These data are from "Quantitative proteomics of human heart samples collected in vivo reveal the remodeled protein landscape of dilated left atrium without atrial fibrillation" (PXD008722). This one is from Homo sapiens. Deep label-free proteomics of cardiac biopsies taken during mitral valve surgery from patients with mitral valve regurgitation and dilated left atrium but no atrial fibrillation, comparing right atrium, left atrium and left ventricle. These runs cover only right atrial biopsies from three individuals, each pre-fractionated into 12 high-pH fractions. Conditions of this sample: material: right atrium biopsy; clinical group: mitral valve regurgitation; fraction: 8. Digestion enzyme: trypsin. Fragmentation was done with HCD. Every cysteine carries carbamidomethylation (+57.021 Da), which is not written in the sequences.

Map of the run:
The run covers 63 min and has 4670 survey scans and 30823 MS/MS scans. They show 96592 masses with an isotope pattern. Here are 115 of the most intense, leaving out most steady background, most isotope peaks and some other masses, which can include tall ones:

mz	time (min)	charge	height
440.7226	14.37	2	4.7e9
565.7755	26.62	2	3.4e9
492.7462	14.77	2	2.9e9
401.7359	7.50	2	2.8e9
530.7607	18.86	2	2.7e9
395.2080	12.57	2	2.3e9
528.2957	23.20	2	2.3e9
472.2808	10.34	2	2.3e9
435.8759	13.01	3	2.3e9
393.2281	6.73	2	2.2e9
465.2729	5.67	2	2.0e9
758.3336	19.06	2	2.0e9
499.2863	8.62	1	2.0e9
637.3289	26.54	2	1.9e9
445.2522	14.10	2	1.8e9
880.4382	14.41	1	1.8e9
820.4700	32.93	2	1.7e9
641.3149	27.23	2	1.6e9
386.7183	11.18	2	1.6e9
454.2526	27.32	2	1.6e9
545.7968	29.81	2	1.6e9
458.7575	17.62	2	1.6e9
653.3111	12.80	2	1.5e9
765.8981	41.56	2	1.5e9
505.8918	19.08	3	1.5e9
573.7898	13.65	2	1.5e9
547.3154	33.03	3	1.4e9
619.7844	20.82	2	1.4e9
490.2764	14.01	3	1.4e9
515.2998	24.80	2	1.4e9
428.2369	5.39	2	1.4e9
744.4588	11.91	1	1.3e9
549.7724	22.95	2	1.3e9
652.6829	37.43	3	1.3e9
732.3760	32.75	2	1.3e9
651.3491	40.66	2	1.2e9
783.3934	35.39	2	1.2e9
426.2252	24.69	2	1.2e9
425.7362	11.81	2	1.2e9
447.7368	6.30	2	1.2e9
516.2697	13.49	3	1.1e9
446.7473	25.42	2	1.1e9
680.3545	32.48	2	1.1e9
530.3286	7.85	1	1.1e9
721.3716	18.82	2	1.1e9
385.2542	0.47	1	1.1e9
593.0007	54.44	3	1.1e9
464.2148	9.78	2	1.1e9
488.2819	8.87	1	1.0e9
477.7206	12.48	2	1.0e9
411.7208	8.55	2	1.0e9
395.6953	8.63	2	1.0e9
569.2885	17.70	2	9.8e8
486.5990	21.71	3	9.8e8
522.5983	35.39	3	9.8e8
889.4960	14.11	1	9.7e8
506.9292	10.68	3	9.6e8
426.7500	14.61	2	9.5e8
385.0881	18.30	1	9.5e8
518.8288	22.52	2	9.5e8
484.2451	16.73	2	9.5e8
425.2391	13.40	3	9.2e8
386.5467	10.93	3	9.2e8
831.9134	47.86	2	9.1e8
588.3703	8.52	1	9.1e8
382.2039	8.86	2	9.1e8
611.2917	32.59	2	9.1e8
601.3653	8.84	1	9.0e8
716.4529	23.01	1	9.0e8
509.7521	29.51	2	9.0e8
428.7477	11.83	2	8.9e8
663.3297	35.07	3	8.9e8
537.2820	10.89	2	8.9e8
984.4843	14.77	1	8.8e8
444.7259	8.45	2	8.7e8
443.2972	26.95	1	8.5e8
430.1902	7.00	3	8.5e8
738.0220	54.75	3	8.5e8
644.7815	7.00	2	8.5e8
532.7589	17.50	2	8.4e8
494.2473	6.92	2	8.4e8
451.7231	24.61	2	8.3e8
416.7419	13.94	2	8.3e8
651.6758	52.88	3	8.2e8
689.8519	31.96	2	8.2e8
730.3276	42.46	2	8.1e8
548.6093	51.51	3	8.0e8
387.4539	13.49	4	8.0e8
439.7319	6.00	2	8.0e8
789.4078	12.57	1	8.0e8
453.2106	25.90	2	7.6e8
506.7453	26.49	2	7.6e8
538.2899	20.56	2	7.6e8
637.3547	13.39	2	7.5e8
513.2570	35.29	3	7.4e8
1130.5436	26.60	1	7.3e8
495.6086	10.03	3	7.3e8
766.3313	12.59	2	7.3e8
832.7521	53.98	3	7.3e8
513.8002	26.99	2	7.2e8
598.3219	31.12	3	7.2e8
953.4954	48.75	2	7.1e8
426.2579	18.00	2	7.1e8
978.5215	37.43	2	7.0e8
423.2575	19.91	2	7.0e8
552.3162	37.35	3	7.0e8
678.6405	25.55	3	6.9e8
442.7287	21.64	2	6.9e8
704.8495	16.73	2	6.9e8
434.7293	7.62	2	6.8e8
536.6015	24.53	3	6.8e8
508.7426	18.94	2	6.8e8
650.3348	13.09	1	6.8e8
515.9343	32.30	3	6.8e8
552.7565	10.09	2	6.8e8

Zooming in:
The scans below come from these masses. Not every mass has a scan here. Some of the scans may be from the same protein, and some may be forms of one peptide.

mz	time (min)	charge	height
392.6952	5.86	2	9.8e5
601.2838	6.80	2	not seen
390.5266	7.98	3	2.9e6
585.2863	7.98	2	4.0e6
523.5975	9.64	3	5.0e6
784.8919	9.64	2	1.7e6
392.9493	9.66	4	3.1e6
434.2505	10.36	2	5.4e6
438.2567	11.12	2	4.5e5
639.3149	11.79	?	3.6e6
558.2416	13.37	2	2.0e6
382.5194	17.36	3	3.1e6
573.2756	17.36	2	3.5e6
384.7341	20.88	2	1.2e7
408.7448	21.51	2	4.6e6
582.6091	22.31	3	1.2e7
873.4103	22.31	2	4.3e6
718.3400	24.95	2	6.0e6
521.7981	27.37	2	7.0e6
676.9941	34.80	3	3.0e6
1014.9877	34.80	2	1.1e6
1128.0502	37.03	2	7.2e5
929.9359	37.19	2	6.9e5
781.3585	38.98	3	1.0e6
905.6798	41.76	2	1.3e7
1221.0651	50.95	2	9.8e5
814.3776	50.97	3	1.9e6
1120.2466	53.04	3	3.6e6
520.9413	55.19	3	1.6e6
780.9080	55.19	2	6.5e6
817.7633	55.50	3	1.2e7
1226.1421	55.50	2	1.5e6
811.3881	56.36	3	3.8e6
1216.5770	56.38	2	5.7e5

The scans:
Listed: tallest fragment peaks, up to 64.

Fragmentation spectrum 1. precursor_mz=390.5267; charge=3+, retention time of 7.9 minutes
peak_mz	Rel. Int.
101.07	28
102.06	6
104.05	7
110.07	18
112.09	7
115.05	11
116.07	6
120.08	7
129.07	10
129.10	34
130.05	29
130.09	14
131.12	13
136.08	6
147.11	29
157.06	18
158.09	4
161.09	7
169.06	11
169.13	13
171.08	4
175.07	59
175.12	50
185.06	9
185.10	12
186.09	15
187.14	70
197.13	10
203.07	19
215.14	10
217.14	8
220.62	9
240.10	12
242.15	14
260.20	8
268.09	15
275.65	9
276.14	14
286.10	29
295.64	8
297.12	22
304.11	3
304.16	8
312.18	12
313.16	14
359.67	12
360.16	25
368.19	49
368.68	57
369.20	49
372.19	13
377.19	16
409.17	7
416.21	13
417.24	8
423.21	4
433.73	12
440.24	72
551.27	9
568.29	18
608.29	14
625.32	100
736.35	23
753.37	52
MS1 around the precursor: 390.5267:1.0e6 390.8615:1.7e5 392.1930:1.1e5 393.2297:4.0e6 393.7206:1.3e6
Best match: DSTLQGQAGHR
Match probability: 0.99
Protein: Alpha-protein kinase 3 (ALPK3, Q96L96)
Fragment ions: [(175.12, "y1"), (312.18, "y2"), (369.20, "y3"), (185.10, "y3(2+)"), (440.24, "y4"), (220.62, "y4(2+)"), (568.29, "y5"), (625.32, "y6"), (313.16, "y6(2+)"), (753.37, "y7"), (377.19, "y7(2+)"), (433.73, "y8(2+)"), (203.07, "b2"), (304.11, "b3"), (158.09, "y1-NH3"), (423.21, "y4-NH3"), (551.27, "y5-NH3"), (276.14, "y5-NH3(2+)"), (608.29, "y6-NH3"), (736.35, "y7-NH3"), (368.68, "y7-NH3(2+)"), (185.06, "b2-H2O"), (286.10, "b3-H2O"), (175.07, "a2"), (129.07, "internal AG"), (186.09, "internal QG"), (187.14, "internal TL-CO"), (197.13, "internal TL-H2O"), (215.14, "internal TL"), (242.15, "internal LQ"), (101.07, "imm Q"), (110.07, "imm H"), (112.09, "imm R-NH3")]

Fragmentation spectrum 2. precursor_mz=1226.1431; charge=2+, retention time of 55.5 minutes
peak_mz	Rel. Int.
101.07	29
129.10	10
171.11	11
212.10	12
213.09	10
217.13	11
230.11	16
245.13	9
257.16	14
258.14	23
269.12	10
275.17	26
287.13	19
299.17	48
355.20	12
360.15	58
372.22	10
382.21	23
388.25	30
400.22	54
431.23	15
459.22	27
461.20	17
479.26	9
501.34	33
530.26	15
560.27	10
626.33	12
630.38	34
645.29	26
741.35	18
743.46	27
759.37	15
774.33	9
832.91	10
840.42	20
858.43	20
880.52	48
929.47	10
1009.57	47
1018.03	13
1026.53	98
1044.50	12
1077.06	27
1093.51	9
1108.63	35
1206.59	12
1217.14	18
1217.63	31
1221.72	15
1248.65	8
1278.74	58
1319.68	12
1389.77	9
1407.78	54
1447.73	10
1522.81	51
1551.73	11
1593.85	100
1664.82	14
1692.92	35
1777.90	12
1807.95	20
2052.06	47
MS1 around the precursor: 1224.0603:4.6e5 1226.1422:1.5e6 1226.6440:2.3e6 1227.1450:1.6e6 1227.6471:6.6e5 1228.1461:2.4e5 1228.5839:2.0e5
Best match: LGQTPFDVADEGLVEHLELLQK
Match probability: 0.99
Protein: Protein phosphatase 1 regulatory subunit 12B (PPP1R12B, O60237)
Fragment ions: [(275.17, "y2"), (388.25, "y3"), (501.34, "y4"), (630.38, "y5"), (743.46, "y6"), (880.52, "y7"), (1009.57, "y8"), (1108.63, "y9"), (1221.72, "y10"), (1278.74, "y11"), (1407.78, "y12"), (1522.81, "y13"), (1593.85, "y14"), (1692.92, "y15"), (1807.95, "y16"), (2052.06, "y18"), (1026.53, "y18(2+)"), (1077.06, "y19(2+)"), (171.11, "b2"), (299.17, "b3"), (400.22, "b4"), (759.37, "b7"), (858.43, "b8"), (929.47, "b9"), (1044.50, "b10"), (129.10, "y1-H2O"), (257.16, "y2-H2O"), (258.14, "y2-NH3"), (1389.77, "y12-H2O"), (1018.03, "y18-NH3(2+)"), (382.21, "b4-H2O"), (479.26, "b5-H2O"), (626.33, "b6-H2O"), (741.35, "b7-H2O"), (840.42, "b8-H2O"), (372.22, "a4"), (1217.14, "precursor-H2O(2+)"), (1217.63, "precursor-NH3(2+)"), (212.10, "internal QT-H2O"), (217.13, "internal PF-CO"), (230.11, "internal QT"), (245.13, "internal PF"), (269.12, "internal GQT-H2O"), (287.13, "internal GQT"), (360.15, "internal PFD"), (459.22, "internal PFDV"), (461.20, "internal TPFD"), (530.26, "internal PFDVA"), (645.29, "internal PFDVAD"), (101.07, "imm Q")]

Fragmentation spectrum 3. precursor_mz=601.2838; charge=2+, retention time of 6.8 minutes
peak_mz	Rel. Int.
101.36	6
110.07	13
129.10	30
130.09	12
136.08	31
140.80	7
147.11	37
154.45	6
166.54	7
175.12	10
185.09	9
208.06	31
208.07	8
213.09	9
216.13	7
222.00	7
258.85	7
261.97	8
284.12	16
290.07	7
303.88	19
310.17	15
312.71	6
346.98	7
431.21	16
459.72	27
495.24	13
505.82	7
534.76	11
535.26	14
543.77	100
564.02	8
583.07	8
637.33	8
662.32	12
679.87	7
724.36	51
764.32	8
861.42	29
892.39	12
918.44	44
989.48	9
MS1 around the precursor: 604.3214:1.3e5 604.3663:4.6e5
Best match: DPAGHSQAGAYK
Match probability: 0.99
Protein: Isoform 2 of D-glutamate cyclase, mitochondrial (DGLUCY, Q7Z3D6-2) (or a close relative)
Fragment ions: [(147.11, "y1"), (310.17, "y2"), (637.33, "y6"), (724.36, "y7"), (861.42, "y8"), (431.21, "y8(2+)"), (918.44, "y9"), (459.72, "y9(2+)"), (989.48, "y10"), (495.24, "y10(2+)"), (543.77, "y11(2+)"), (213.09, "b2"), (284.12, "b3"), (764.32, "b8"), (892.39, "b10"), (129.10, "y1-H2O"), (130.09, "y1-NH3"), (534.76, "y11-H2O(2+)"), (185.09, "a2"), (110.07, "imm H"), (136.08, "imm Y"), (535.26, "y11-H2O(2+) M+1")]

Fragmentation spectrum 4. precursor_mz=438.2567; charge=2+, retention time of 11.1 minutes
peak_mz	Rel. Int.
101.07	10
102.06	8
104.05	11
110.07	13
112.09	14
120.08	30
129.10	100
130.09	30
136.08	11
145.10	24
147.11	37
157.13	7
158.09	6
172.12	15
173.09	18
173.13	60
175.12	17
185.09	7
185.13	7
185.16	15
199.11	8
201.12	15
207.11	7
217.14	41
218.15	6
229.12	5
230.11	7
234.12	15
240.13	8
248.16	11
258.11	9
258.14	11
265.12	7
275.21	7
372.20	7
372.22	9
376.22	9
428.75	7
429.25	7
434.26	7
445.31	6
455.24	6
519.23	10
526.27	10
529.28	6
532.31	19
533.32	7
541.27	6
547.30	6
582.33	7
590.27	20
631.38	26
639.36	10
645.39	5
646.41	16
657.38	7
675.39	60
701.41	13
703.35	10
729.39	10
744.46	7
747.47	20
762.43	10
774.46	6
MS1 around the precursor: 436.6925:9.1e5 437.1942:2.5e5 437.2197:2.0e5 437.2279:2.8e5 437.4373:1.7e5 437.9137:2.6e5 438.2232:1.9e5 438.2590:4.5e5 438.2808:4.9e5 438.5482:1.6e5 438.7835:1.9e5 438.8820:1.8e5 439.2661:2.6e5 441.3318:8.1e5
Best match: TVGRPAFK
Match probability: 0.99
Protein: Cation-independent mannose-6-phosphate receptor (IGF2R, P11717)
Fragment ions: [(147.11, "y1"), (675.39, "y6"), (774.46, "y7"), (201.12, "b2"), (258.14, "b3"), (582.33, "b6"), (129.10, "y1-H2O"), (130.09, "y1-NH3"), (240.13, "b3-H2O"), (173.13, "a2"), (429.25, "precursor-H2O(2+)"), (112.09, "imm R-NH3"), (120.08, "imm F")]

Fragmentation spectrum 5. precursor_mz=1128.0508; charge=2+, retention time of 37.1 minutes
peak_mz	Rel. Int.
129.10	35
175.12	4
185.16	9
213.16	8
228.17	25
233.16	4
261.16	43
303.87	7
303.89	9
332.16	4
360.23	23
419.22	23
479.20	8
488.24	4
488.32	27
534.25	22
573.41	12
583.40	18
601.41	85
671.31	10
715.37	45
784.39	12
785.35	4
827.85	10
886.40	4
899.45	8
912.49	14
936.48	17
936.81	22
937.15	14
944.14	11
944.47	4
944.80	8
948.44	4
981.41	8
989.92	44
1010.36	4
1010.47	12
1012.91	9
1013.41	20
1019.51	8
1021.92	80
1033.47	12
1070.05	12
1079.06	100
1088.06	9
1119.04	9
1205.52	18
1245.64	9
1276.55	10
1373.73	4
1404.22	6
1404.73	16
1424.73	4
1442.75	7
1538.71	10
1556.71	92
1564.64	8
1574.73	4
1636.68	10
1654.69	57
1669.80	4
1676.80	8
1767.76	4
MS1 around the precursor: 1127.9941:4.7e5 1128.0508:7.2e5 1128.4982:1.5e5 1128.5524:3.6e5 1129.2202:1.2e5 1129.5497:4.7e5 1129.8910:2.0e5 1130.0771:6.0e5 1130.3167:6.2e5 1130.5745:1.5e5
Best match: FLVKIPEESSDKS(ph)PETVNR
Match probability: 0.90
Protein: Muscular LMNA-interacting protein (MLIP, Q5VWP3)
Fragment ions: [(175.12, "y1"), (715.37, "y6"), (1010.47, "y8"), (1654.69, "y14"), (827.85, "y14(2+)"), (1767.76, "y15"), (948.44, "y16(2+)"), (261.16, "b2"), (360.23, "b3"), (488.32, "b4"), (601.41, "b5"), (1245.64, "b11"), (1373.73, "b12"), (784.39, "y7-H3PO4"), (912.49, "y8-H3PO4"), (1556.71, "y14-H3PO4"), (1636.68, "y14-H2O"), (1669.80, "y15-H3PO4"), (899.45, "y16-H3PO4(2+)"), (583.40, "b5-H2O"), (1442.75, "b13-H3PO4"), (233.16, "a2"), (573.41, "a5"), (1079.06, "precursor-H3PO4(2+)"), (1119.04, "precursor-H2O(2+)"), (185.16, "internal LV-CO"), (213.16, "internal LV"), (228.17, "internal VK")]

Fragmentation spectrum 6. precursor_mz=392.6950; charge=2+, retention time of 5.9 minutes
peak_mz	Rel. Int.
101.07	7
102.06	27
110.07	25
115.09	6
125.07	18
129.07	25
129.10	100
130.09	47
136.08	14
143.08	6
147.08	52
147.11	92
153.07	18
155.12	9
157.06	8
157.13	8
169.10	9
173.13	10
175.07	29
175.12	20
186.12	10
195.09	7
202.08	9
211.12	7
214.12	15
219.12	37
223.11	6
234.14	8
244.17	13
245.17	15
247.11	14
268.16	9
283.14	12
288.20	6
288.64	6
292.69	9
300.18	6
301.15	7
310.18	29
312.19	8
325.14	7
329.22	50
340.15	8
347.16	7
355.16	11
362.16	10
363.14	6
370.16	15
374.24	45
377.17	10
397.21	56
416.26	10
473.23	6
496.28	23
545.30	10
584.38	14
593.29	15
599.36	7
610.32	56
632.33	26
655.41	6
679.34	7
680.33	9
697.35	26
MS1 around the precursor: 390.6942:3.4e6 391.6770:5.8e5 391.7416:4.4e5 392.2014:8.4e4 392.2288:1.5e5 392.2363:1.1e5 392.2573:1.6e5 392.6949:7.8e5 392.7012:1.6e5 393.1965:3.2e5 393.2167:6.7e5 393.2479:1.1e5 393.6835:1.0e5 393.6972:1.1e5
Best match: SSNVSYK
Match probability: 0.99
Protein: Cation-independent mannose-6-phosphate receptor (IGF2R, P11717)
Fragment ions: [(147.11, "y1"), (310.18, "y2"), (397.21, "y3"), (496.28, "y4"), (610.32, "y5"), (697.35, "y6"), (175.07, "b2"), (129.10, "y1-H2O"), (130.09, "y1-NH3"), (593.29, "y5-NH3"), (679.34, "y6-H2O"), (680.33, "y6-NH3"), (157.06, "b2-H2O"), (147.08, "a2"), (283.14, "internal SNV-H2O"), (301.15, "internal SNV"), (136.08, "imm Y")]

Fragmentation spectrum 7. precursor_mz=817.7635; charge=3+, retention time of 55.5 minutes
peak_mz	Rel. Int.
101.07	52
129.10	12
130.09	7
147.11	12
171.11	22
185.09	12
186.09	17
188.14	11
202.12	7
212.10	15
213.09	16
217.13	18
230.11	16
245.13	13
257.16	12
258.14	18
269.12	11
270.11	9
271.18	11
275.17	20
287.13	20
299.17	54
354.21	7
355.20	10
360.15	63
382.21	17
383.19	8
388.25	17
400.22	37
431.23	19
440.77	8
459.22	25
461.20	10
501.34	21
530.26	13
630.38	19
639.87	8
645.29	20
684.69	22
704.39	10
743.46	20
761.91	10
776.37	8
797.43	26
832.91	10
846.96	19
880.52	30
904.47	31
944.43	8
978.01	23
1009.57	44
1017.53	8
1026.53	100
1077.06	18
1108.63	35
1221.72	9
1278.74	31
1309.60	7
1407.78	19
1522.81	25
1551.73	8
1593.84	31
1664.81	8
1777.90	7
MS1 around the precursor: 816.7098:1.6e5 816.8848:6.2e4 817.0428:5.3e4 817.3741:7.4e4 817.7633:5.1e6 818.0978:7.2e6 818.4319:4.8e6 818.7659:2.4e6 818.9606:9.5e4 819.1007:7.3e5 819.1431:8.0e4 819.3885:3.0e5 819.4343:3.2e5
The same neutral mass as scan 2, at another charge and at about the same time. The peaks in common include scan 2's y9, y10, y11, y12, y13, y14, y18(2+) and y19(2+).
Best match: LGQTPFDVADEGLVEHLELLQK
Match probability: 0.99
Protein: Protein phosphatase 1 regulatory subunit 12B (PPP1R12B, O60237)
Fragment ions: [(147.11, "y1"), (275.17, "y2"), (388.25, "y3"), (501.34, "y4"), (630.38, "y5"), (743.46, "y6"), (880.52, "y7"), (440.77, "y7(2+)"), (1009.57, "y8"), (1108.63, "y9"), (1221.72, "y10"), (1278.74, "y11"), (639.87, "y11(2+)"), (1407.78, "y12"), (704.39, "y12(2+)"), (1522.81, "y13"), (761.91, "y13(2+)"), (1593.84, "y14"), (797.43, "y14(2+)"), (846.96, "y15(2+)"), (904.47, "y16(2+)"), (978.01, "y17(2+)"), (1026.53, "y18(2+)"), (1077.06, "y19(2+)"), (171.11, "b2"), (299.17, "b3"), (400.22, "b4"), (129.10, "y1-H2O"), (130.09, "y1-NH3"), (257.16, "y2-H2O"), (258.14, "y2-NH3"), (1017.53, "y18-H2O(2+)"), (382.21, "b4-H2O"), (383.19, "b4-NH3"), (271.18, "a3"), (186.09, "internal GQ"), (202.12, "internal QT-CO"), (212.10, "internal QT-H2O"), (217.13, "internal PF-CO"), (230.11, "internal QT"), (245.13, "internal PF"), (269.12, "internal GQT-H2O"), (287.13, "internal GQT"), (360.15, "internal PFD"), (459.22, "internal PFDV"), (461.20, "internal TPFD"), (530.26, "internal PFDVA"), (645.29, "internal PFDVAD"), (101.07, "imm Q")]

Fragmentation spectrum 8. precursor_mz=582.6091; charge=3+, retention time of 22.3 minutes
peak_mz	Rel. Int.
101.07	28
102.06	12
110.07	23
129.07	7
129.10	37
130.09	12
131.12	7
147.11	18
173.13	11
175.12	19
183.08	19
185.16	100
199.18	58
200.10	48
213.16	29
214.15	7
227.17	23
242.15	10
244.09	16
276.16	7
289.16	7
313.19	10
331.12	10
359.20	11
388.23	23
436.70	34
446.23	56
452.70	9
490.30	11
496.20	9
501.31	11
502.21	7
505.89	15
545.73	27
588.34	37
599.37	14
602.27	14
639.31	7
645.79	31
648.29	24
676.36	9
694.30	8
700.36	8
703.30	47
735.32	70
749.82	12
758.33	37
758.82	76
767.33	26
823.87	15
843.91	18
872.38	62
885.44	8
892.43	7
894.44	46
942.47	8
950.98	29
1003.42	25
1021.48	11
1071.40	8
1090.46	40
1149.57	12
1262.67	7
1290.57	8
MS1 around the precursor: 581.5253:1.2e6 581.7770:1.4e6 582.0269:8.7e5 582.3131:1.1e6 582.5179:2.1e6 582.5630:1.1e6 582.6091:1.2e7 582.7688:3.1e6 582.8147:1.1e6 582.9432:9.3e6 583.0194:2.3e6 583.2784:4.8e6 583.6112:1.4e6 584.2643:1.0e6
Best match: VLQDSLSMHSSDSPSR
Match probability: 0.99
Protein: Muscular LMNA-interacting protein (MLIP, Q5VWP3)
Fragment ions: [(175.12, "y1"), (359.20, "y3"), (446.23, "y4"), (648.29, "y6"), (735.32, "y7"), (872.38, "y8"), (436.70, "y8(2+)"), (1003.42, "y9"), (502.21, "y9(2+)"), (1090.46, "y10"), (545.73, "y10(2+)"), (602.27, "y11(2+)"), (1290.57, "y12"), (645.79, "y12(2+)"), (703.30, "y13(2+)"), (767.33, "y14(2+)"), (823.87, "y15(2+)"), (213.16, "b2"), (758.33, "y14-H2O(2+)"), (758.82, "y14-NH3(2+)"), (185.16, "a2"), (214.15, "internal LQ-CO"), (242.15, "internal LQ"), (244.09, "internal QD"), (331.12, "internal QDS"), (101.07, "imm Q"), (110.07, "imm H")]
Probable co-eluting peptide: ILAQITGTEHLKESEADNTKK (4+), giving y1 147.11, b2 227.17, y4 490.30, y6 676.36, y8 892.43, y9 1021.48, y10 1149.57

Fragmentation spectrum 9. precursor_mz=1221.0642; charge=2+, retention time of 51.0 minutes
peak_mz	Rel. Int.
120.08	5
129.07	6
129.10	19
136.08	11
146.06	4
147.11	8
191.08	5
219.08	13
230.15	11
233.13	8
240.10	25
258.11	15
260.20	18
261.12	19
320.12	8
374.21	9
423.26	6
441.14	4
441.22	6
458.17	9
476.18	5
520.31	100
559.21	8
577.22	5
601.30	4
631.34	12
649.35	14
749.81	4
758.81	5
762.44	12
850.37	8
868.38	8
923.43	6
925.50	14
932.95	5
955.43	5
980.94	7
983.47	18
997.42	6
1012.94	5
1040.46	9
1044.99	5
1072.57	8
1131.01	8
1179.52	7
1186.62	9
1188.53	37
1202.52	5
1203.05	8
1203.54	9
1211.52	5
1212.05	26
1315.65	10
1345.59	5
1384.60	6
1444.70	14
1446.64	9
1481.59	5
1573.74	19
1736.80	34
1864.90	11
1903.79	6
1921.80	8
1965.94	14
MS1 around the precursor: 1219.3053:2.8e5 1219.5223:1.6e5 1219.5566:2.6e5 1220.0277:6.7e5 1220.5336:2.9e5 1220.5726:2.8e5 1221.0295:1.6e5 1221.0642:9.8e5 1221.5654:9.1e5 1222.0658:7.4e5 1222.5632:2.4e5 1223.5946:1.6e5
Best match: EQW(diox)TKYEEENFYLEPYLK
Match probability: 0.90
Protein: Cytochrome b-c1 complex subunit 7 (UQCRB, P14927)
Fragment ions: [(147.11, "y1"), (260.20, "y2"), (423.26, "y3"), (520.31, "y4"), (649.35, "y5"), (762.44, "y6"), (925.50, "y7"), (1072.57, "y8"), (1186.62, "y9"), (1315.65, "y10"), (1444.70, "y11"), (1573.74, "y12"), (1736.80, "y13"), (1864.90, "y14"), (932.95, "y14(2+)"), (1965.94, "y15"), (983.47, "y15(2+)"), (258.11, "b2"), (476.18, "b3"), (577.22, "b4"), (868.38, "b6"), (997.42, "b7"), (758.81, "b11(2+)"), (1921.80, "b14"), (129.10, "y1-H2O"), (631.34, "y5-H2O"), (240.10, "b2-H2O"), (458.17, "b3-H2O"), (559.21, "b4-H2O"), (850.37, "b6-H2O"), (749.81, "b11-H2O(2+)"), (1903.79, "b14-H2O"), (1212.05, "precursor-H2O(2+)"), (230.15, "internal TK"), (233.13, "internal PY-CO"), (261.12, "internal PY"), (320.12, "internal W(diox)T"), (374.21, "internal PYL"), (120.08, "imm F"), (136.08, "imm Y")]

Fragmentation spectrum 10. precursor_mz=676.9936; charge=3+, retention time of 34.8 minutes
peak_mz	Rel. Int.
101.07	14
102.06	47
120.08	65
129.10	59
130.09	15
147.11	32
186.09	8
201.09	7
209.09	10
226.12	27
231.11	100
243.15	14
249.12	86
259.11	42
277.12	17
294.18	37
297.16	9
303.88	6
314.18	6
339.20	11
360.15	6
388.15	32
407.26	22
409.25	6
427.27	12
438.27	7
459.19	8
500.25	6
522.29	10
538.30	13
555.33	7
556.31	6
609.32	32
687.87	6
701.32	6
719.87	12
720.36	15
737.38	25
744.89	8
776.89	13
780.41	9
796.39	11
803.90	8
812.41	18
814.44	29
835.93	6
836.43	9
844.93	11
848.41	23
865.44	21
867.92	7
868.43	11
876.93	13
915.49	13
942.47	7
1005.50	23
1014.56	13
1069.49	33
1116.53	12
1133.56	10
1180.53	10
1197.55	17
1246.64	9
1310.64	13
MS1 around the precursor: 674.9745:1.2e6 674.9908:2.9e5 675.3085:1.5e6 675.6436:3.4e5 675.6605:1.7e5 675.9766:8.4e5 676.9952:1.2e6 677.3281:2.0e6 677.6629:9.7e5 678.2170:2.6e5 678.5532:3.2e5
Best match: EFEANKLQGM(ox)QQSDLFK
Match probability: 0.99
Protein: Muscular LMNA-interacting protein (MLIP, Q5VWP3)
Fragment ions: [(147.11, "y1"), (294.18, "y2"), (407.26, "y3"), (522.29, "y4"), (609.32, "y5"), (737.38, "y6"), (865.44, "y7"), (1069.49, "y9"), (1197.55, "y10"), (1310.64, "y11"), (719.87, "y12(2+)"), (776.89, "y13(2+)"), (812.41, "y14(2+)"), (876.93, "y15(2+)"), (277.12, "b2"), (129.10, "y1-H2O"), (130.09, "y1-NH3"), (848.41, "y7-NH3"), (1005.50, "y9-CH4SO"), (1133.56, "y10-CH4SO"), (1180.53, "y10-NH3"), (1246.64, "y11-CH4SO"), (687.87, "y12-CH4SO(2+)"), (744.89, "y13-CH4SO(2+)"), (780.41, "y14-CH4SO(2+)"), (803.90, "y14-NH3(2+)"), (844.93, "y15-CH4SO(2+)"), (867.92, "y15-H2O(2+)"), (259.11, "b2-H2O"), (388.15, "b3-H2O"), (459.19, "b4-H2O"), (701.32, "b6-H2O"), (942.47, "b8-H2O"), (500.25, "b9-H2O(2+)"), (102.06, "a1"), (249.12, "a2"), (201.09, "internal EA"), (243.15, "internal NK"), (314.18, "internal ANK"), (427.27, "internal ANKL"), (101.07, "imm Q"), (120.08, "imm F"), (868.43, "y15-H2O(2+) M+1")]

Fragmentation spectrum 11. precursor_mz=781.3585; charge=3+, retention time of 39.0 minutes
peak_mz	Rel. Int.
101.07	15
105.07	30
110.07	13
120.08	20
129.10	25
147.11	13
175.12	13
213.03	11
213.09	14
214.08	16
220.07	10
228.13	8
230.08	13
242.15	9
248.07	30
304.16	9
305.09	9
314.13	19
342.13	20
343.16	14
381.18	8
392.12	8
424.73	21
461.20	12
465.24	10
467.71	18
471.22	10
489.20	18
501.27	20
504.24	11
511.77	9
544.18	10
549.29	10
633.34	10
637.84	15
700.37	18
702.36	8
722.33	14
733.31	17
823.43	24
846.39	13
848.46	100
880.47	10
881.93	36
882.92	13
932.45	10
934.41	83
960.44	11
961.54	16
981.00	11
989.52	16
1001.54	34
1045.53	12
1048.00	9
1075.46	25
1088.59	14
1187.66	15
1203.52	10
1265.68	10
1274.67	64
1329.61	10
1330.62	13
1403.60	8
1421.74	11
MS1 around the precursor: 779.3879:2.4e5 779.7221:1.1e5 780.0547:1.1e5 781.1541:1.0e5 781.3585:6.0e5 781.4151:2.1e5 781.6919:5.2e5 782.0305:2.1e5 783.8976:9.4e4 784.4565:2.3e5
Best match: SCGSSTPDEFPTDIPGTKGNFK
Match probability: 0.99
Protein: Eukaryotic translation initiation factor 2 subunit 3 (EIF2S3, P41091)
Fragment ions: [(147.11, "y1"), (465.24, "y4"), (848.46, "y8"), (424.73, "y8(2+)"), (961.54, "y9"), (1274.67, "y12"), (637.84, "y12(2+)"), (1421.74, "y13"), (881.93, "y16(2+)"), (932.45, "y17(2+)"), (1048.00, "y20(2+)"), (248.07, "b2"), (305.09, "b3"), (392.12, "b4"), (129.10, "y1-H2O"), (220.07, "a2"), (314.13, "internal TPD"), (342.13, "internal PDE"), (461.20, "internal FPTD"), (489.20, "internal PDEF"), (120.08, "imm F")]

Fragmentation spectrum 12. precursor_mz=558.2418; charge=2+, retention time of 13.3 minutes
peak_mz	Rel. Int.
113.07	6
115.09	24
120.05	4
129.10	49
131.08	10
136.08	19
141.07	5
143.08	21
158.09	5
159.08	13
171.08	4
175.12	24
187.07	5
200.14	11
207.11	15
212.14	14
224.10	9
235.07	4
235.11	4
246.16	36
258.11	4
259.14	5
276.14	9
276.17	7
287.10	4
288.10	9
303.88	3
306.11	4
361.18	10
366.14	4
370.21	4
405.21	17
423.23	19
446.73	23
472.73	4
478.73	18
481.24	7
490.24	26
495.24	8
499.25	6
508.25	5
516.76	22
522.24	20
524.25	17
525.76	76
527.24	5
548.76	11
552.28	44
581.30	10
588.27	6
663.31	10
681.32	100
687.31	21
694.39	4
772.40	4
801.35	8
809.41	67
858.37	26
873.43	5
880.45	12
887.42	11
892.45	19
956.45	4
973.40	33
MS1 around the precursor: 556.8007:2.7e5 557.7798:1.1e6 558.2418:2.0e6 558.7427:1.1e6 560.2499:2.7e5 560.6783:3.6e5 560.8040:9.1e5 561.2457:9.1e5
Best match: AADGNYYN(deam)AR
Match probability: 0.99
Protein: Isoform 2 of D-glutamate cyclase, mitochondrial (DGLUCY, Q7Z3D6-2) (or a close relative)
Fragment ions: [(175.12, "y1"), (246.16, "y2"), (361.18, "y3"), (524.25, "y4"), (687.31, "y5"), (801.35, "y6"), (858.37, "y7"), (973.40, "y8"), (143.08, "b2"), (258.11, "b3"), (158.09, "y1-NH3"), (115.09, "a2"), (287.10, "internal DGN"), (136.08, "imm Y")]

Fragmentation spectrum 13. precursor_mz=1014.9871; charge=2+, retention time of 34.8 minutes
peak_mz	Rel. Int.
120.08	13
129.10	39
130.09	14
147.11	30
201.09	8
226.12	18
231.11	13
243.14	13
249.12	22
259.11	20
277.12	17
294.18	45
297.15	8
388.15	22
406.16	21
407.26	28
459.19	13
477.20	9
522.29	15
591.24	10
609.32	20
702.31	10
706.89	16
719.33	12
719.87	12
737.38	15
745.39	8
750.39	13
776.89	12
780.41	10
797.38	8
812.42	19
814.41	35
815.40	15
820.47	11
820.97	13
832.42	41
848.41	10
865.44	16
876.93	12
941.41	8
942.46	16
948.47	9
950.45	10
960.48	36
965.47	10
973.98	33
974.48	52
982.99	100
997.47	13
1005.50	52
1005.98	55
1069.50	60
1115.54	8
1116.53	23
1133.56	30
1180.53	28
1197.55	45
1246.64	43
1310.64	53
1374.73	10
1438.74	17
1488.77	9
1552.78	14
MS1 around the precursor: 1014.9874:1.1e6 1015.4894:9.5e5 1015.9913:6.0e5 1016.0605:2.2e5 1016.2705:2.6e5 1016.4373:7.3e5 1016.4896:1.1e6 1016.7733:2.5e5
Same neutral mass as scan 10, at another charge and at about the same time. Recurring here: that scan's y6, y7, y9, y10, y11, y12(2+), y13(2+) and y15(2+).
Best match: EFEANKLQGM(ox)QQSDLFK
Match probability: 0.99
Protein: Muscular LMNA-interacting protein (MLIP, Q5VWP3)
Fragment ions: [(147.11, "y1"), (294.18, "y2"), (407.26, "y3"), (522.29, "y4"), (609.32, "y5"), (737.38, "y6"), (865.44, "y7"), (1069.50, "y9"), (1197.55, "y10"), (1310.64, "y11"), (1438.74, "y12"), (719.87, "y12(2+)"), (1552.78, "y13"), (776.89, "y13(2+)"), (876.93, "y15(2+)"), (277.12, "b2"), (406.16, "b3"), (477.20, "b4"), (591.24, "b5"), (719.33, "b6"), (832.42, "b7"), (960.48, "b8"), (129.10, "y1-H2O"), (130.09, "y1-NH3"), (848.41, "y7-NH3"), (948.47, "y8-CH4SO"), (1005.50, "y9-CH4SO"), (1133.56, "y10-CH4SO"), (1180.53, "y10-NH3"), (1246.64, "y11-CH4SO"), (1374.73, "y12-CH4SO"), (1488.77, "y13-CH4SO"), (259.11, "b2-H2O"), (388.15, "b3-H2O"), (459.19, "b4-H2O"), (702.31, "b6-NH3"), (814.41, "b7-H2O"), (815.40, "b7-NH3"), (942.46, "b8-H2O"), (249.12, "a2"), (982.99, "precursor-CH4SO(2+)"), (1005.98, "precursor-H2O(2+)"), (201.09, "internal EA"), (243.14, "internal NK"), (120.08, "imm F")]

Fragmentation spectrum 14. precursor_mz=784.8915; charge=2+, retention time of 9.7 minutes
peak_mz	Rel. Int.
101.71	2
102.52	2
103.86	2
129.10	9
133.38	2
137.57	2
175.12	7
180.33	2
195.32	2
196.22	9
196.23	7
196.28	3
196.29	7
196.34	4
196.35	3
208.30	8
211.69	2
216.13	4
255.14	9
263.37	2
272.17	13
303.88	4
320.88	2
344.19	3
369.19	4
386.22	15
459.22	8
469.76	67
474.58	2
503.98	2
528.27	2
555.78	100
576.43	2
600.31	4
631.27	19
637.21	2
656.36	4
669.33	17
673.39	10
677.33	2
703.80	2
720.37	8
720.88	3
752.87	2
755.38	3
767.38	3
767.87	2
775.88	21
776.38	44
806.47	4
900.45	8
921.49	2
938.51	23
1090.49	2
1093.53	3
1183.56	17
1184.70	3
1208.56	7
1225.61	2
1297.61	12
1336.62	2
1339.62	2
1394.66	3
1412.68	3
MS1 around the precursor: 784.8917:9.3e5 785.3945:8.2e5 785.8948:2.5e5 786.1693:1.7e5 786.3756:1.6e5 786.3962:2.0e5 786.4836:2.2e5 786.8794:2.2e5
Best match: SKQDGDLRGPENPR
Match probability: 0.99
Protein: Muscular LMNA-interacting protein (MLIP, Q5VWP3)
Fragment ions: [(175.12, "y1"), (272.17, "y2"), (386.22, "y3"), (669.33, "y6"), (938.51, "y8"), (469.76, "y8(2+)"), (555.78, "y10(2+)"), (677.33, "y12(2+)"), (216.13, "b2"), (344.19, "b3"), (459.22, "b4"), (631.27, "b6"), (900.45, "b8"), (1183.56, "b11"), (1297.61, "b12"), (1394.66, "b13"), (255.14, "y2-NH3"), (369.19, "y3-NH3"), (921.49, "y8-NH3"), (1093.53, "y10-NH3"), (1208.56, "y11-NH3"), (1336.62, "y12-NH3"), (775.88, "precursor-H2O(2+)"), (776.38, "precursor-NH3(2+)")]

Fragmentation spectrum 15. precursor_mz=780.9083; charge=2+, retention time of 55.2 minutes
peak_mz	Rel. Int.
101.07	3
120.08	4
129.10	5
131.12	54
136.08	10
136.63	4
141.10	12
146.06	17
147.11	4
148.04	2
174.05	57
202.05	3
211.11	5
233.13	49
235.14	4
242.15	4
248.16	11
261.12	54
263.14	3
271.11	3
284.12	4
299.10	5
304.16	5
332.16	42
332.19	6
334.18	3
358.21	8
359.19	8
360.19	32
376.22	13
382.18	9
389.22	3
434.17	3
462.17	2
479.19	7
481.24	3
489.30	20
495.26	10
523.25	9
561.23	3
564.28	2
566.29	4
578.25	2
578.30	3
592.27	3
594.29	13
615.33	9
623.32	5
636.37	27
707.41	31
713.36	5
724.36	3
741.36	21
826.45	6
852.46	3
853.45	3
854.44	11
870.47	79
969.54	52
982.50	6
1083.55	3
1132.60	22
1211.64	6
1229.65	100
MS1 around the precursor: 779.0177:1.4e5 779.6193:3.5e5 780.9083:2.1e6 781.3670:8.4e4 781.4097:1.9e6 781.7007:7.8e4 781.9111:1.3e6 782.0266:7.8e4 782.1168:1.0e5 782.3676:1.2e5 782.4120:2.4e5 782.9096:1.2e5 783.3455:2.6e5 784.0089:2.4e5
Best match: IW(diox)PYVYAFLQTK
Match probability: 0.90
Protein: GTP:AMP phosphotransferase AK3, mitochondrial (AK3, Q9UIJ7)
Fragment ions: [(147.11, "y1"), (248.16, "y2"), (376.22, "y3"), (489.30, "y4"), (636.37, "y5"), (707.41, "y6"), (870.47, "y7"), (969.54, "y8"), (1132.60, "y9"), (1229.65, "y10"), (615.33, "y10(2+)"), (724.36, "y11(2+)"), (332.16, "b2"), (592.27, "b4"), (129.10, "y1-H2O"), (358.21, "y3-H2O"), (359.19, "y3-NH3"), (852.46, "y7-H2O"), (853.45, "y7-NH3"), (1211.64, "y10-H2O"), (304.16, "a2"), (564.28, "a4"), (233.13, "internal PY-CO"), (235.14, "internal YV-CO"), (242.15, "internal LQ"), (261.12, "internal PY"), (263.14, "internal YV"), (332.19, "internal AFL"), (334.18, "internal VYA"), (360.19, "internal PYV"), (382.18, "internal YAF"), (389.22, "internal FLQ"), (479.19, "internal W(diox)PY"), (481.24, "internal VYAF"), (495.26, "internal YAFL"), (523.25, "internal PYVY"), (594.29, "internal PYVYA"), (741.36, "internal PYVYAF"), (101.07, "imm Q"), (120.08, "imm F"), (136.08, "imm Y")]

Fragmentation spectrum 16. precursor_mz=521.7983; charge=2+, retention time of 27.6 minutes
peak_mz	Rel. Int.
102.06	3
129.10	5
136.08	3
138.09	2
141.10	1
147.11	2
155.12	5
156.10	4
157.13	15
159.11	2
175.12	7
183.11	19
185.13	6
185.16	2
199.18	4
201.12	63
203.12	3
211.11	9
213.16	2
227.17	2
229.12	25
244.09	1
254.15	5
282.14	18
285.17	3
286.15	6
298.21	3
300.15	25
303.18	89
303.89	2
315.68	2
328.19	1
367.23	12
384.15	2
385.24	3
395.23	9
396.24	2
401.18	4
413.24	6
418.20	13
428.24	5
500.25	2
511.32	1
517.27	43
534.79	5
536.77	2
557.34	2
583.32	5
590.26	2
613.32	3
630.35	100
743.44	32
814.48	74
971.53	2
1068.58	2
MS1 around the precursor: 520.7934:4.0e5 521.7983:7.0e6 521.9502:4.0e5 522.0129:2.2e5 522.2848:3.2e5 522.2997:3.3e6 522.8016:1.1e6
Best match: EVAIIVDQR
Match probability: 0.99
Protein: Isoform 2 of D-glutamate cyclase, mitochondrial (DGLUCY, Q7Z3D6-2) (or a close relative)
Fragment ions: [(175.12, "y1"), (303.18, "y2"), (418.20, "y3"), (517.27, "y4"), (630.35, "y5"), (315.68, "y5(2+)"), (743.44, "y6"), (814.48, "y7"), (229.12, "b2"), (300.15, "b3"), (413.24, "b4"), (285.17, "y2-H2O"), (286.15, "y2-NH3"), (401.18, "y3-NH3"), (500.25, "y4-NH3"), (613.32, "y5-NH3"), (211.11, "b2-H2O"), (282.14, "b3-H2O"), (395.23, "b4-H2O"), (102.06, "a1"), (201.12, "a2"), (385.24, "a4"), (157.13, "internal AI-CO"), (185.13, "internal AI"), (185.16, "internal IV-CO"), (199.18, "internal II-CO"), (213.16, "internal IV"), (227.17, "internal II"), (244.09, "internal DQ"), (298.21, "internal AII"), (328.19, "internal IVD")]

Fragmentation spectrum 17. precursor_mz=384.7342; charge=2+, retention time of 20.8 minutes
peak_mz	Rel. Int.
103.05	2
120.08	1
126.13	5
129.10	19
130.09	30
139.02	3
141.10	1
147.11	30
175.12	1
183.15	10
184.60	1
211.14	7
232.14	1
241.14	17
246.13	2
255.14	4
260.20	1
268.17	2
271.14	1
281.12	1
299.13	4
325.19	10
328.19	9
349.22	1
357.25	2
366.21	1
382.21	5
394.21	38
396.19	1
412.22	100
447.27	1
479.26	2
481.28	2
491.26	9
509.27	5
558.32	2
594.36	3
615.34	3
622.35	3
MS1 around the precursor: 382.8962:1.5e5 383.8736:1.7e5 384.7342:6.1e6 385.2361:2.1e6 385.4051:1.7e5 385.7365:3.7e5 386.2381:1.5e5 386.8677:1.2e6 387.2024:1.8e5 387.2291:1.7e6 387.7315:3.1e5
Best match: unassigned

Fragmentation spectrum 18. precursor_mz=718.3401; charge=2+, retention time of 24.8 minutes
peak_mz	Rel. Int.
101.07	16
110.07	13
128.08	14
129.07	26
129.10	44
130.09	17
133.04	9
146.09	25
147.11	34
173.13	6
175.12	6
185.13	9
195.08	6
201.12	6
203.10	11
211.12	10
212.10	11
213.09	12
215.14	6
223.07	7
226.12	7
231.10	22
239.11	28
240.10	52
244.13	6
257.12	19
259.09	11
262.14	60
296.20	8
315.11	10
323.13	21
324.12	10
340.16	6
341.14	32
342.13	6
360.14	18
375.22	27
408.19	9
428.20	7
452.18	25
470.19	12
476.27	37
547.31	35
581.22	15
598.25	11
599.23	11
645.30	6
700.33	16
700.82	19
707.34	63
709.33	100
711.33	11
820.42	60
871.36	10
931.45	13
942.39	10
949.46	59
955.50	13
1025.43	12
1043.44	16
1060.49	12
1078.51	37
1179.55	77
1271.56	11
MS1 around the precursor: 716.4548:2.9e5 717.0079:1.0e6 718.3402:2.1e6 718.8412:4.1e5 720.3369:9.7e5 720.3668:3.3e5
Best match: QQTEELCATIDK
Match probability: 0.99
Protein: Muscular LMNA-interacting protein (MLIP, Q5VWP3)
Fragment ions: [(147.11, "y1"), (262.14, "y2"), (375.22, "y3"), (476.27, "y4"), (547.31, "y5"), (707.34, "y6"), (820.42, "y7"), (949.46, "y8"), (1078.51, "y9"), (1179.55, "y10"), (257.12, "b2"), (129.10, "y1-H2O"), (130.09, "y1-NH3"), (244.13, "y2-H2O"), (931.45, "y8-H2O"), (1060.49, "y9-H2O"), (645.30, "y11-H2O(2+)"), (239.11, "b2-H2O"), (240.10, "b2-NH3"), (340.16, "b3-H2O"), (341.14, "b3-NH3"), (470.19, "b4-NH3"), (598.25, "b5-H2O"), (599.23, "b5-NH3"), (711.33, "b6-H2O"), (871.36, "b7-H2O"), (942.39, "b8-H2O"), (1043.44, "b9-H2O"), (1271.56, "b11-H2O"), (101.07, "a1"), (709.33, "precursor-H2O(2+)"), (203.10, "internal TE-CO"), (213.09, "internal TE-H2O"), (215.14, "internal TI"), (231.10, "internal TE"), (259.09, "internal EE"), (342.13, "internal TEE-H2O"), (360.14, "internal TEE"), (133.04, "imm C(cam)")]

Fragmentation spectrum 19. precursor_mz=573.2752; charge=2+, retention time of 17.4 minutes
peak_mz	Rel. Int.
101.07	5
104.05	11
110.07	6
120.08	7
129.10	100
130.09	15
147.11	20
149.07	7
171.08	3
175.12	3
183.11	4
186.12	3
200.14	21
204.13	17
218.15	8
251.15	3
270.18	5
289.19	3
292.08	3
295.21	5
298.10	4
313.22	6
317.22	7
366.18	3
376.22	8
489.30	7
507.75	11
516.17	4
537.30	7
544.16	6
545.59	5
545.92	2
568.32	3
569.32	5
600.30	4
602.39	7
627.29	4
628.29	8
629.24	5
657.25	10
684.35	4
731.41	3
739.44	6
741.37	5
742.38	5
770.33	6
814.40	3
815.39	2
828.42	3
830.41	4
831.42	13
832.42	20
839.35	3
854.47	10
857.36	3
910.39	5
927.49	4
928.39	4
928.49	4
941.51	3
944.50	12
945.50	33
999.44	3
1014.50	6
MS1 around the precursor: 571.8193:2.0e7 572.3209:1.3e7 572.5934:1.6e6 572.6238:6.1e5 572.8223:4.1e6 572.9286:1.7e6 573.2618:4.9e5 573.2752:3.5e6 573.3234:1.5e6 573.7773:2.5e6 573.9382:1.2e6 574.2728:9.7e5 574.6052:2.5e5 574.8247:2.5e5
Best match: MCDHLISAAK
Match probability: 0.99
Protein: Neurobeachin (NBEA, Q8NFP9)
Fragment ions: [(147.11, "y1"), (218.15, "y2"), (289.19, "y3"), (376.22, "y4"), (489.30, "y5"), (602.39, "y6"), (739.44, "y7"), (854.47, "y8"), (1014.50, "y9"), (507.75, "y9(2+)"), (292.08, "b2"), (544.16, "b4"), (657.25, "b5"), (770.33, "b6"), (857.36, "b7"), (999.44, "b9"), (129.10, "y1-H2O"), (130.09, "y1-NH3"), (839.35, "b7-H2O"), (910.39, "b8-H2O"), (516.17, "a4"), (366.18, "internal DHL"), (104.05, "imm M"), (110.07, "imm H")]
Probable co-eluting peptide: AKLFDNHLGK (2+), giving b2 200.14, y2 204.13, b3 313.22, y3 317.22, y5 568.32, y7 830.41

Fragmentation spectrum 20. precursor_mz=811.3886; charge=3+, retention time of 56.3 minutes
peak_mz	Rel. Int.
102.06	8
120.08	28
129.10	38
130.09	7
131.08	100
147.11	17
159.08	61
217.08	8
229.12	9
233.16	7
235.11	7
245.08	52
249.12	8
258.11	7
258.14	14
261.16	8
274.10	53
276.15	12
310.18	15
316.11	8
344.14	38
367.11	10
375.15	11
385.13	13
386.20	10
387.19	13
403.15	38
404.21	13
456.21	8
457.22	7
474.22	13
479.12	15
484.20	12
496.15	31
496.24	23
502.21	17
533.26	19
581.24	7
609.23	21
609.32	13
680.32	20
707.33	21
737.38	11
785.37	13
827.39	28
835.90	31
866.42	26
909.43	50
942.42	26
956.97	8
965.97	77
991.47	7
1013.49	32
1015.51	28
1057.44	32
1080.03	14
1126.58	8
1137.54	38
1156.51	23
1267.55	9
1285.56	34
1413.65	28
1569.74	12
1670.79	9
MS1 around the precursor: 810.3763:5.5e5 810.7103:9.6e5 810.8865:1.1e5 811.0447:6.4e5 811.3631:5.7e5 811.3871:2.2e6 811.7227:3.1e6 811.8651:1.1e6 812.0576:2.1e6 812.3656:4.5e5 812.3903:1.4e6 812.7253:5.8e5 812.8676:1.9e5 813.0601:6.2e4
Best match: SADEVLFTGVKEVDDFFEQEK
Match probability: 0.99
Protein: Sorting nexin-5 (SNX5, Q9Y5X3)
Fragment ions: [(147.11, "y1"), (276.15, "y2"), (404.21, "y3"), (533.26, "y4"), (680.32, "y5"), (827.39, "y6"), (942.42, "y7"), (1057.44, "y8"), (1156.51, "y9"), (1285.56, "y10"), (1413.65, "y11"), (707.33, "y11(2+)"), (1569.74, "y13"), (785.37, "y13(2+)"), (1670.79, "y14"), (835.90, "y14(2+)"), (909.43, "y15(2+)"), (965.97, "y16(2+)"), (1015.51, "y17(2+)"), (1080.03, "y18(2+)"), (1137.54, "y19(2+)"), (159.08, "b2"), (274.10, "b3"), (403.15, "b4"), (502.21, "b5"), (129.10, "y1-H2O"), (130.09, "y1-NH3"), (258.14, "y2-H2O"), (386.20, "y3-H2O"), (387.19, "y3-NH3"), (1267.55, "y10-H2O"), (956.97, "y16-H2O(2+)"), (385.13, "b4-H2O"), (484.20, "b5-H2O"), (131.08, "a2"), (375.15, "a4"), (474.22, "a5"), (217.08, "internal DE-CO"), (229.12, "internal EV"), (233.16, "internal LF-CO"), (245.08, "internal DE"), (249.12, "internal FT"), (258.11, "internal EQ"), (261.16, "internal LF"), (316.11, "internal ADE"), (344.14, "internal DEV"), (457.22, "internal DEVL"), (102.06, "imm E"), (120.08, "imm F")]

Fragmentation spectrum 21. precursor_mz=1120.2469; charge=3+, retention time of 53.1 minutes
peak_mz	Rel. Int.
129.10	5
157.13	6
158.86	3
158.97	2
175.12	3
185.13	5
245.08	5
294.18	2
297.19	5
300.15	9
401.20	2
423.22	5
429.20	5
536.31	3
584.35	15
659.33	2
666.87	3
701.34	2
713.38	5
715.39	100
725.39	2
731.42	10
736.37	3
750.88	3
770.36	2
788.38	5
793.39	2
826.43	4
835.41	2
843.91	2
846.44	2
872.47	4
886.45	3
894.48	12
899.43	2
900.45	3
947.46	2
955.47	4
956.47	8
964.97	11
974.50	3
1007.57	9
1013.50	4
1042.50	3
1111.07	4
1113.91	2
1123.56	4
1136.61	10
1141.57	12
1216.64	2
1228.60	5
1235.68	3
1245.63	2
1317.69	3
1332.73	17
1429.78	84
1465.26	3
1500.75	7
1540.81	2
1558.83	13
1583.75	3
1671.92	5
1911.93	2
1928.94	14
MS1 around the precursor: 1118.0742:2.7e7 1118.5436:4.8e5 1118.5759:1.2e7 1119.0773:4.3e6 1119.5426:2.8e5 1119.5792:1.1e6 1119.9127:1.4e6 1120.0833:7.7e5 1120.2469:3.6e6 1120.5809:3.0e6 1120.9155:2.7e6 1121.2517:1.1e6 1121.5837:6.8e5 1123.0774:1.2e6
Best match: ALDEPAKTESVSKDNTLEPPVELYFPAQLR selected as M+1
Match probability: 0.99
Protein: Muscular LMNA-interacting protein (MLIP, Q5VWP3)
Fragment ions: [(175.12, "y1"), (584.35, "y5"), (731.42, "y6"), (894.48, "y7"), (1007.57, "y8"), (1136.61, "y9"), (1235.68, "y10"), (1332.73, "y11"), (666.87, "y11(2+)"), (1429.78, "y12"), (715.39, "y12(2+)"), (1558.83, "y13"), (1671.92, "y14"), (1465.26, "y26(2+)"), (185.13, "b2"), (300.15, "b3"), (429.20, "b4"), (725.39, "b7"), (826.43, "b8"), (955.47, "b9"), (1042.50, "b10"), (1141.57, "b11"), (1228.60, "b12"), (736.37, "b14(2+)"), (793.39, "b15(2+)"), (843.91, "b16(2+)"), (900.45, "b17(2+)"), (1928.94, "b18"), (964.97, "b18(2+)"), (1013.50, "b19(2+)"), (1540.81, "y13-H2O"), (1123.56, "b11-H2O"), (835.41, "b16-NH3(2+)"), (1911.93, "b18-NH3"), (956.47, "b18-NH3(2+)"), (157.13, "a2"), (401.20, "a4"), (1113.91, "precursor-H2O(3+)"), (245.08, "internal DE"), (294.18, "internal PPV"), (297.19, "internal PAK"), (423.22, "internal EPPV"), (536.31, "internal PPVEL")]

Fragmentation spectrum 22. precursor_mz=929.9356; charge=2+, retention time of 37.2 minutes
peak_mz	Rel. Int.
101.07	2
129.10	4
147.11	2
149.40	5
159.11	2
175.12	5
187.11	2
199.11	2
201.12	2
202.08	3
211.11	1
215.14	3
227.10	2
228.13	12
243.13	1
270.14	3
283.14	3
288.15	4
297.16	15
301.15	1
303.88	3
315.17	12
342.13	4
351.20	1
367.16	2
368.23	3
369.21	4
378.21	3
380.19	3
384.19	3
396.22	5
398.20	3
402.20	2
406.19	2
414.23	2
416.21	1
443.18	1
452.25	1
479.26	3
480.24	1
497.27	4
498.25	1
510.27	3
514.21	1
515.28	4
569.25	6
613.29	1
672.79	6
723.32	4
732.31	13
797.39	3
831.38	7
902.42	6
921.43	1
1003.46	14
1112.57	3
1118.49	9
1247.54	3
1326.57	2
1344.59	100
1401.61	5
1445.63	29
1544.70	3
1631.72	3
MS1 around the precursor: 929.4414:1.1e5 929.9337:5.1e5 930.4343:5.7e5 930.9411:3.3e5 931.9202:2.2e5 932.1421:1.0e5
Best match: LNSVTPEDTAVYYCAR
Match probability: 0.99
Protein: Immunoglobulin heavy variable 6-1 (IGHV6-1, A0A0B4J1U7)
Fragment ions: [(175.12, "y1"), (406.19, "y3"), (569.25, "y4"), (732.31, "y5"), (831.38, "y6"), (902.42, "y7"), (1003.46, "y8"), (1118.49, "y9"), (1247.54, "y10"), (1344.59, "y11"), (672.79, "y11(2+)"), (1445.63, "y12"), (723.32, "y12(2+)"), (1544.70, "y13"), (1631.72, "y14"), (228.13, "b2"), (315.17, "b3"), (414.23, "b4"), (515.28, "b5"), (1326.57, "y11-H2O"), (211.11, "b2-NH3"), (297.16, "b3-H2O"), (396.22, "b4-H2O"), (497.27, "b5-H2O"), (498.25, "b5-NH3"), (159.11, "internal SV-CO"), (187.11, "internal SV"), (199.11, "internal TP"), (201.12, "internal VT"), (202.08, "internal NS"), (227.10, "internal PE"), (270.14, "internal SVT-H2O"), (283.14, "internal NSV-H2O"), (288.15, "internal SVT"), (301.15, "internal NSV"), (342.13, "internal PED"), (402.20, "internal NSVT"), (443.18, "internal TPED"), (514.21, "internal PEDTA")]

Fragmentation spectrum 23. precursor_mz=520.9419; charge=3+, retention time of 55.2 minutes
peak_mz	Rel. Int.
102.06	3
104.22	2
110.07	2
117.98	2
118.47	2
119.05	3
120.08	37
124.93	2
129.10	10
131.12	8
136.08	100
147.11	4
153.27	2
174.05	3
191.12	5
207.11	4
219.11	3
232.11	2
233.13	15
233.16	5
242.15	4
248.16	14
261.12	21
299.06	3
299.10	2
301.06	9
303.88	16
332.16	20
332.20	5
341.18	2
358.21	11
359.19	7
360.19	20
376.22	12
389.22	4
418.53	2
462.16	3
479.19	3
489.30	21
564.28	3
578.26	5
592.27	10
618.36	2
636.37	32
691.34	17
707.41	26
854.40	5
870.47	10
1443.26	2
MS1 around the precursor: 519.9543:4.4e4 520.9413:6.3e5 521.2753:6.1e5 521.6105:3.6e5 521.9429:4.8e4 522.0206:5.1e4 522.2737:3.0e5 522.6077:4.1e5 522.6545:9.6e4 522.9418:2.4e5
Same neutral mass as scan 15, at another charge and at about the same time. The peaks in common include that scan's b4, y1, y2, y3, y4, y5, y6 and y7.
Best match: IW(diox)PYVYAFLQTK
Match probability: 0.90
Protein: GTP:AMP phosphotransferase AK3, mitochondrial (AK3, Q9UIJ7)
Fragment ions: [(147.11, "y1"), (248.16, "y2"), (376.22, "y3"), (489.30, "y4"), (636.37, "y5"), (707.41, "y6"), (870.47, "y7"), (332.16, "b2"), (592.27, "b4"), (691.34, "b5"), (854.40, "b6"), (129.10, "y1-H2O"), (358.21, "y3-H2O"), (359.19, "y3-NH3"), (618.36, "y5-H2O"), (191.12, "internal AF-CO"), (219.11, "internal AF"), (233.13, "internal PY-CO"), (242.15, "internal LQ"), (261.12, "internal PY"), (332.20, "internal AFL"), (360.19, "internal PYV"), (389.22, "internal FLQ"), (479.19, "internal W(diox)PY"), (578.26, "internal W(diox)PYV"), (120.08, "imm F"), (136.08, "imm Y")]

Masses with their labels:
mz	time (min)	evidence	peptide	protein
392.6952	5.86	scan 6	SSNVSYK	IGF2R
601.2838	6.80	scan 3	DPAGHSQAGAYK	DGLUCY (or a close relative)
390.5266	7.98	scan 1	DSTLQGQAGHR	ALPK3
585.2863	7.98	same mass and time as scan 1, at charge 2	DSTLQGQAGHR	ALPK3
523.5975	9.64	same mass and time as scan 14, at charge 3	SKQDGDLRGPENPR	MLIP
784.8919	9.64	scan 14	SKQDGDLRGPENPR	MLIP
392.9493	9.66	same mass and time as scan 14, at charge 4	SKQDGDLRGPENPR	MLIP
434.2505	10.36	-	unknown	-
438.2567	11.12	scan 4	TVGRPAFK	IGF2R
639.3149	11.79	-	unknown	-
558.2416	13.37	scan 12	AADGNYYN(deam)AR	DGLUCY (or a close relative)
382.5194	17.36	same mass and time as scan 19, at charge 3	MCDHLISAAK	NBEA
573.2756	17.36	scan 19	MCDHLISAAK	NBEA
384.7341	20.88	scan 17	unknown	-
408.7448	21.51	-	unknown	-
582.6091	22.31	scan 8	VLQDSLSMHSSDSPSR	MLIP
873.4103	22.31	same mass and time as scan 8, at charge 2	VLQDSLSMHSSDSPSR	MLIP
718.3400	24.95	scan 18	QQTEELCATIDK	MLIP
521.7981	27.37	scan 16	EVAIIVDQR	DGLUCY (or a close relative)
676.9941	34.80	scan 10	EFEANKLQGM(ox)QQSDLFK	MLIP
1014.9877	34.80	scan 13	EFEANKLQGM(ox)QQSDLFK	MLIP
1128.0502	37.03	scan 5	FLVKIPEESSDKS(ph)PETVNR	MLIP
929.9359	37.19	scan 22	LNSVTPEDTAVYYCAR	IGHV6-1
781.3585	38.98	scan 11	SCGSSTPDEFPTDIPGTKGNFK	EIF2S3
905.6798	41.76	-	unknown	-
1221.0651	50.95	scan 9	EQW(diox)TKYEEENFYLEPYLK	UQCRB
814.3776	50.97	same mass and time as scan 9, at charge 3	EQW(diox)TKYEEENFYLEPYLK	UQCRB
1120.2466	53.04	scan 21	ALDEPAKTESVSKDNTLEPPVELYFPAQLR selected as M+1	MLIP
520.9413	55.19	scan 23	IW(diox)PYVYAFLQTK	AK3
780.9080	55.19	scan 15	IW(diox)PYVYAFLQTK	AK3
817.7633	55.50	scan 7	LGQTPFDVADEGLVEHLELLQK	PPP1R12B
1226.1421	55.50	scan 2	LGQTPFDVADEGLVEHLELLQK	PPP1R12B
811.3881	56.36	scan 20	SADEVLFTGVKEVDDFFEQEK	SNX5
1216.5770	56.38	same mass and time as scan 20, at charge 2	SADEVLFTGVKEVDDFFEQEK	SNX5

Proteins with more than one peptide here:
- Scans 3, 12 and 16: 3 peptides of Isoform 2 of D-glutamate cyclase, mitochondrial (DGLUCY, Q7Z3D6-2). These scans cover residues 141-152, 375-383 and 445-454 of its 621 residues. Each could also come from a close relative.
- Scans 4 and 6: 2 peptides of Cation-independent mannose-6-phosphate receptor (IGF2R, P11717). These scans cover residues 2099-2106 and 2346-2352 of its 2491 residues.
- Scans 5, 8, 10, 13, 14, 18 and 21: 6 peptides of Muscular LMNA-interacting protein (MLIP, Q5VWP3). These scans cover residues 66-84, 121-137, 564-577 and 764-821 of its 993 residues.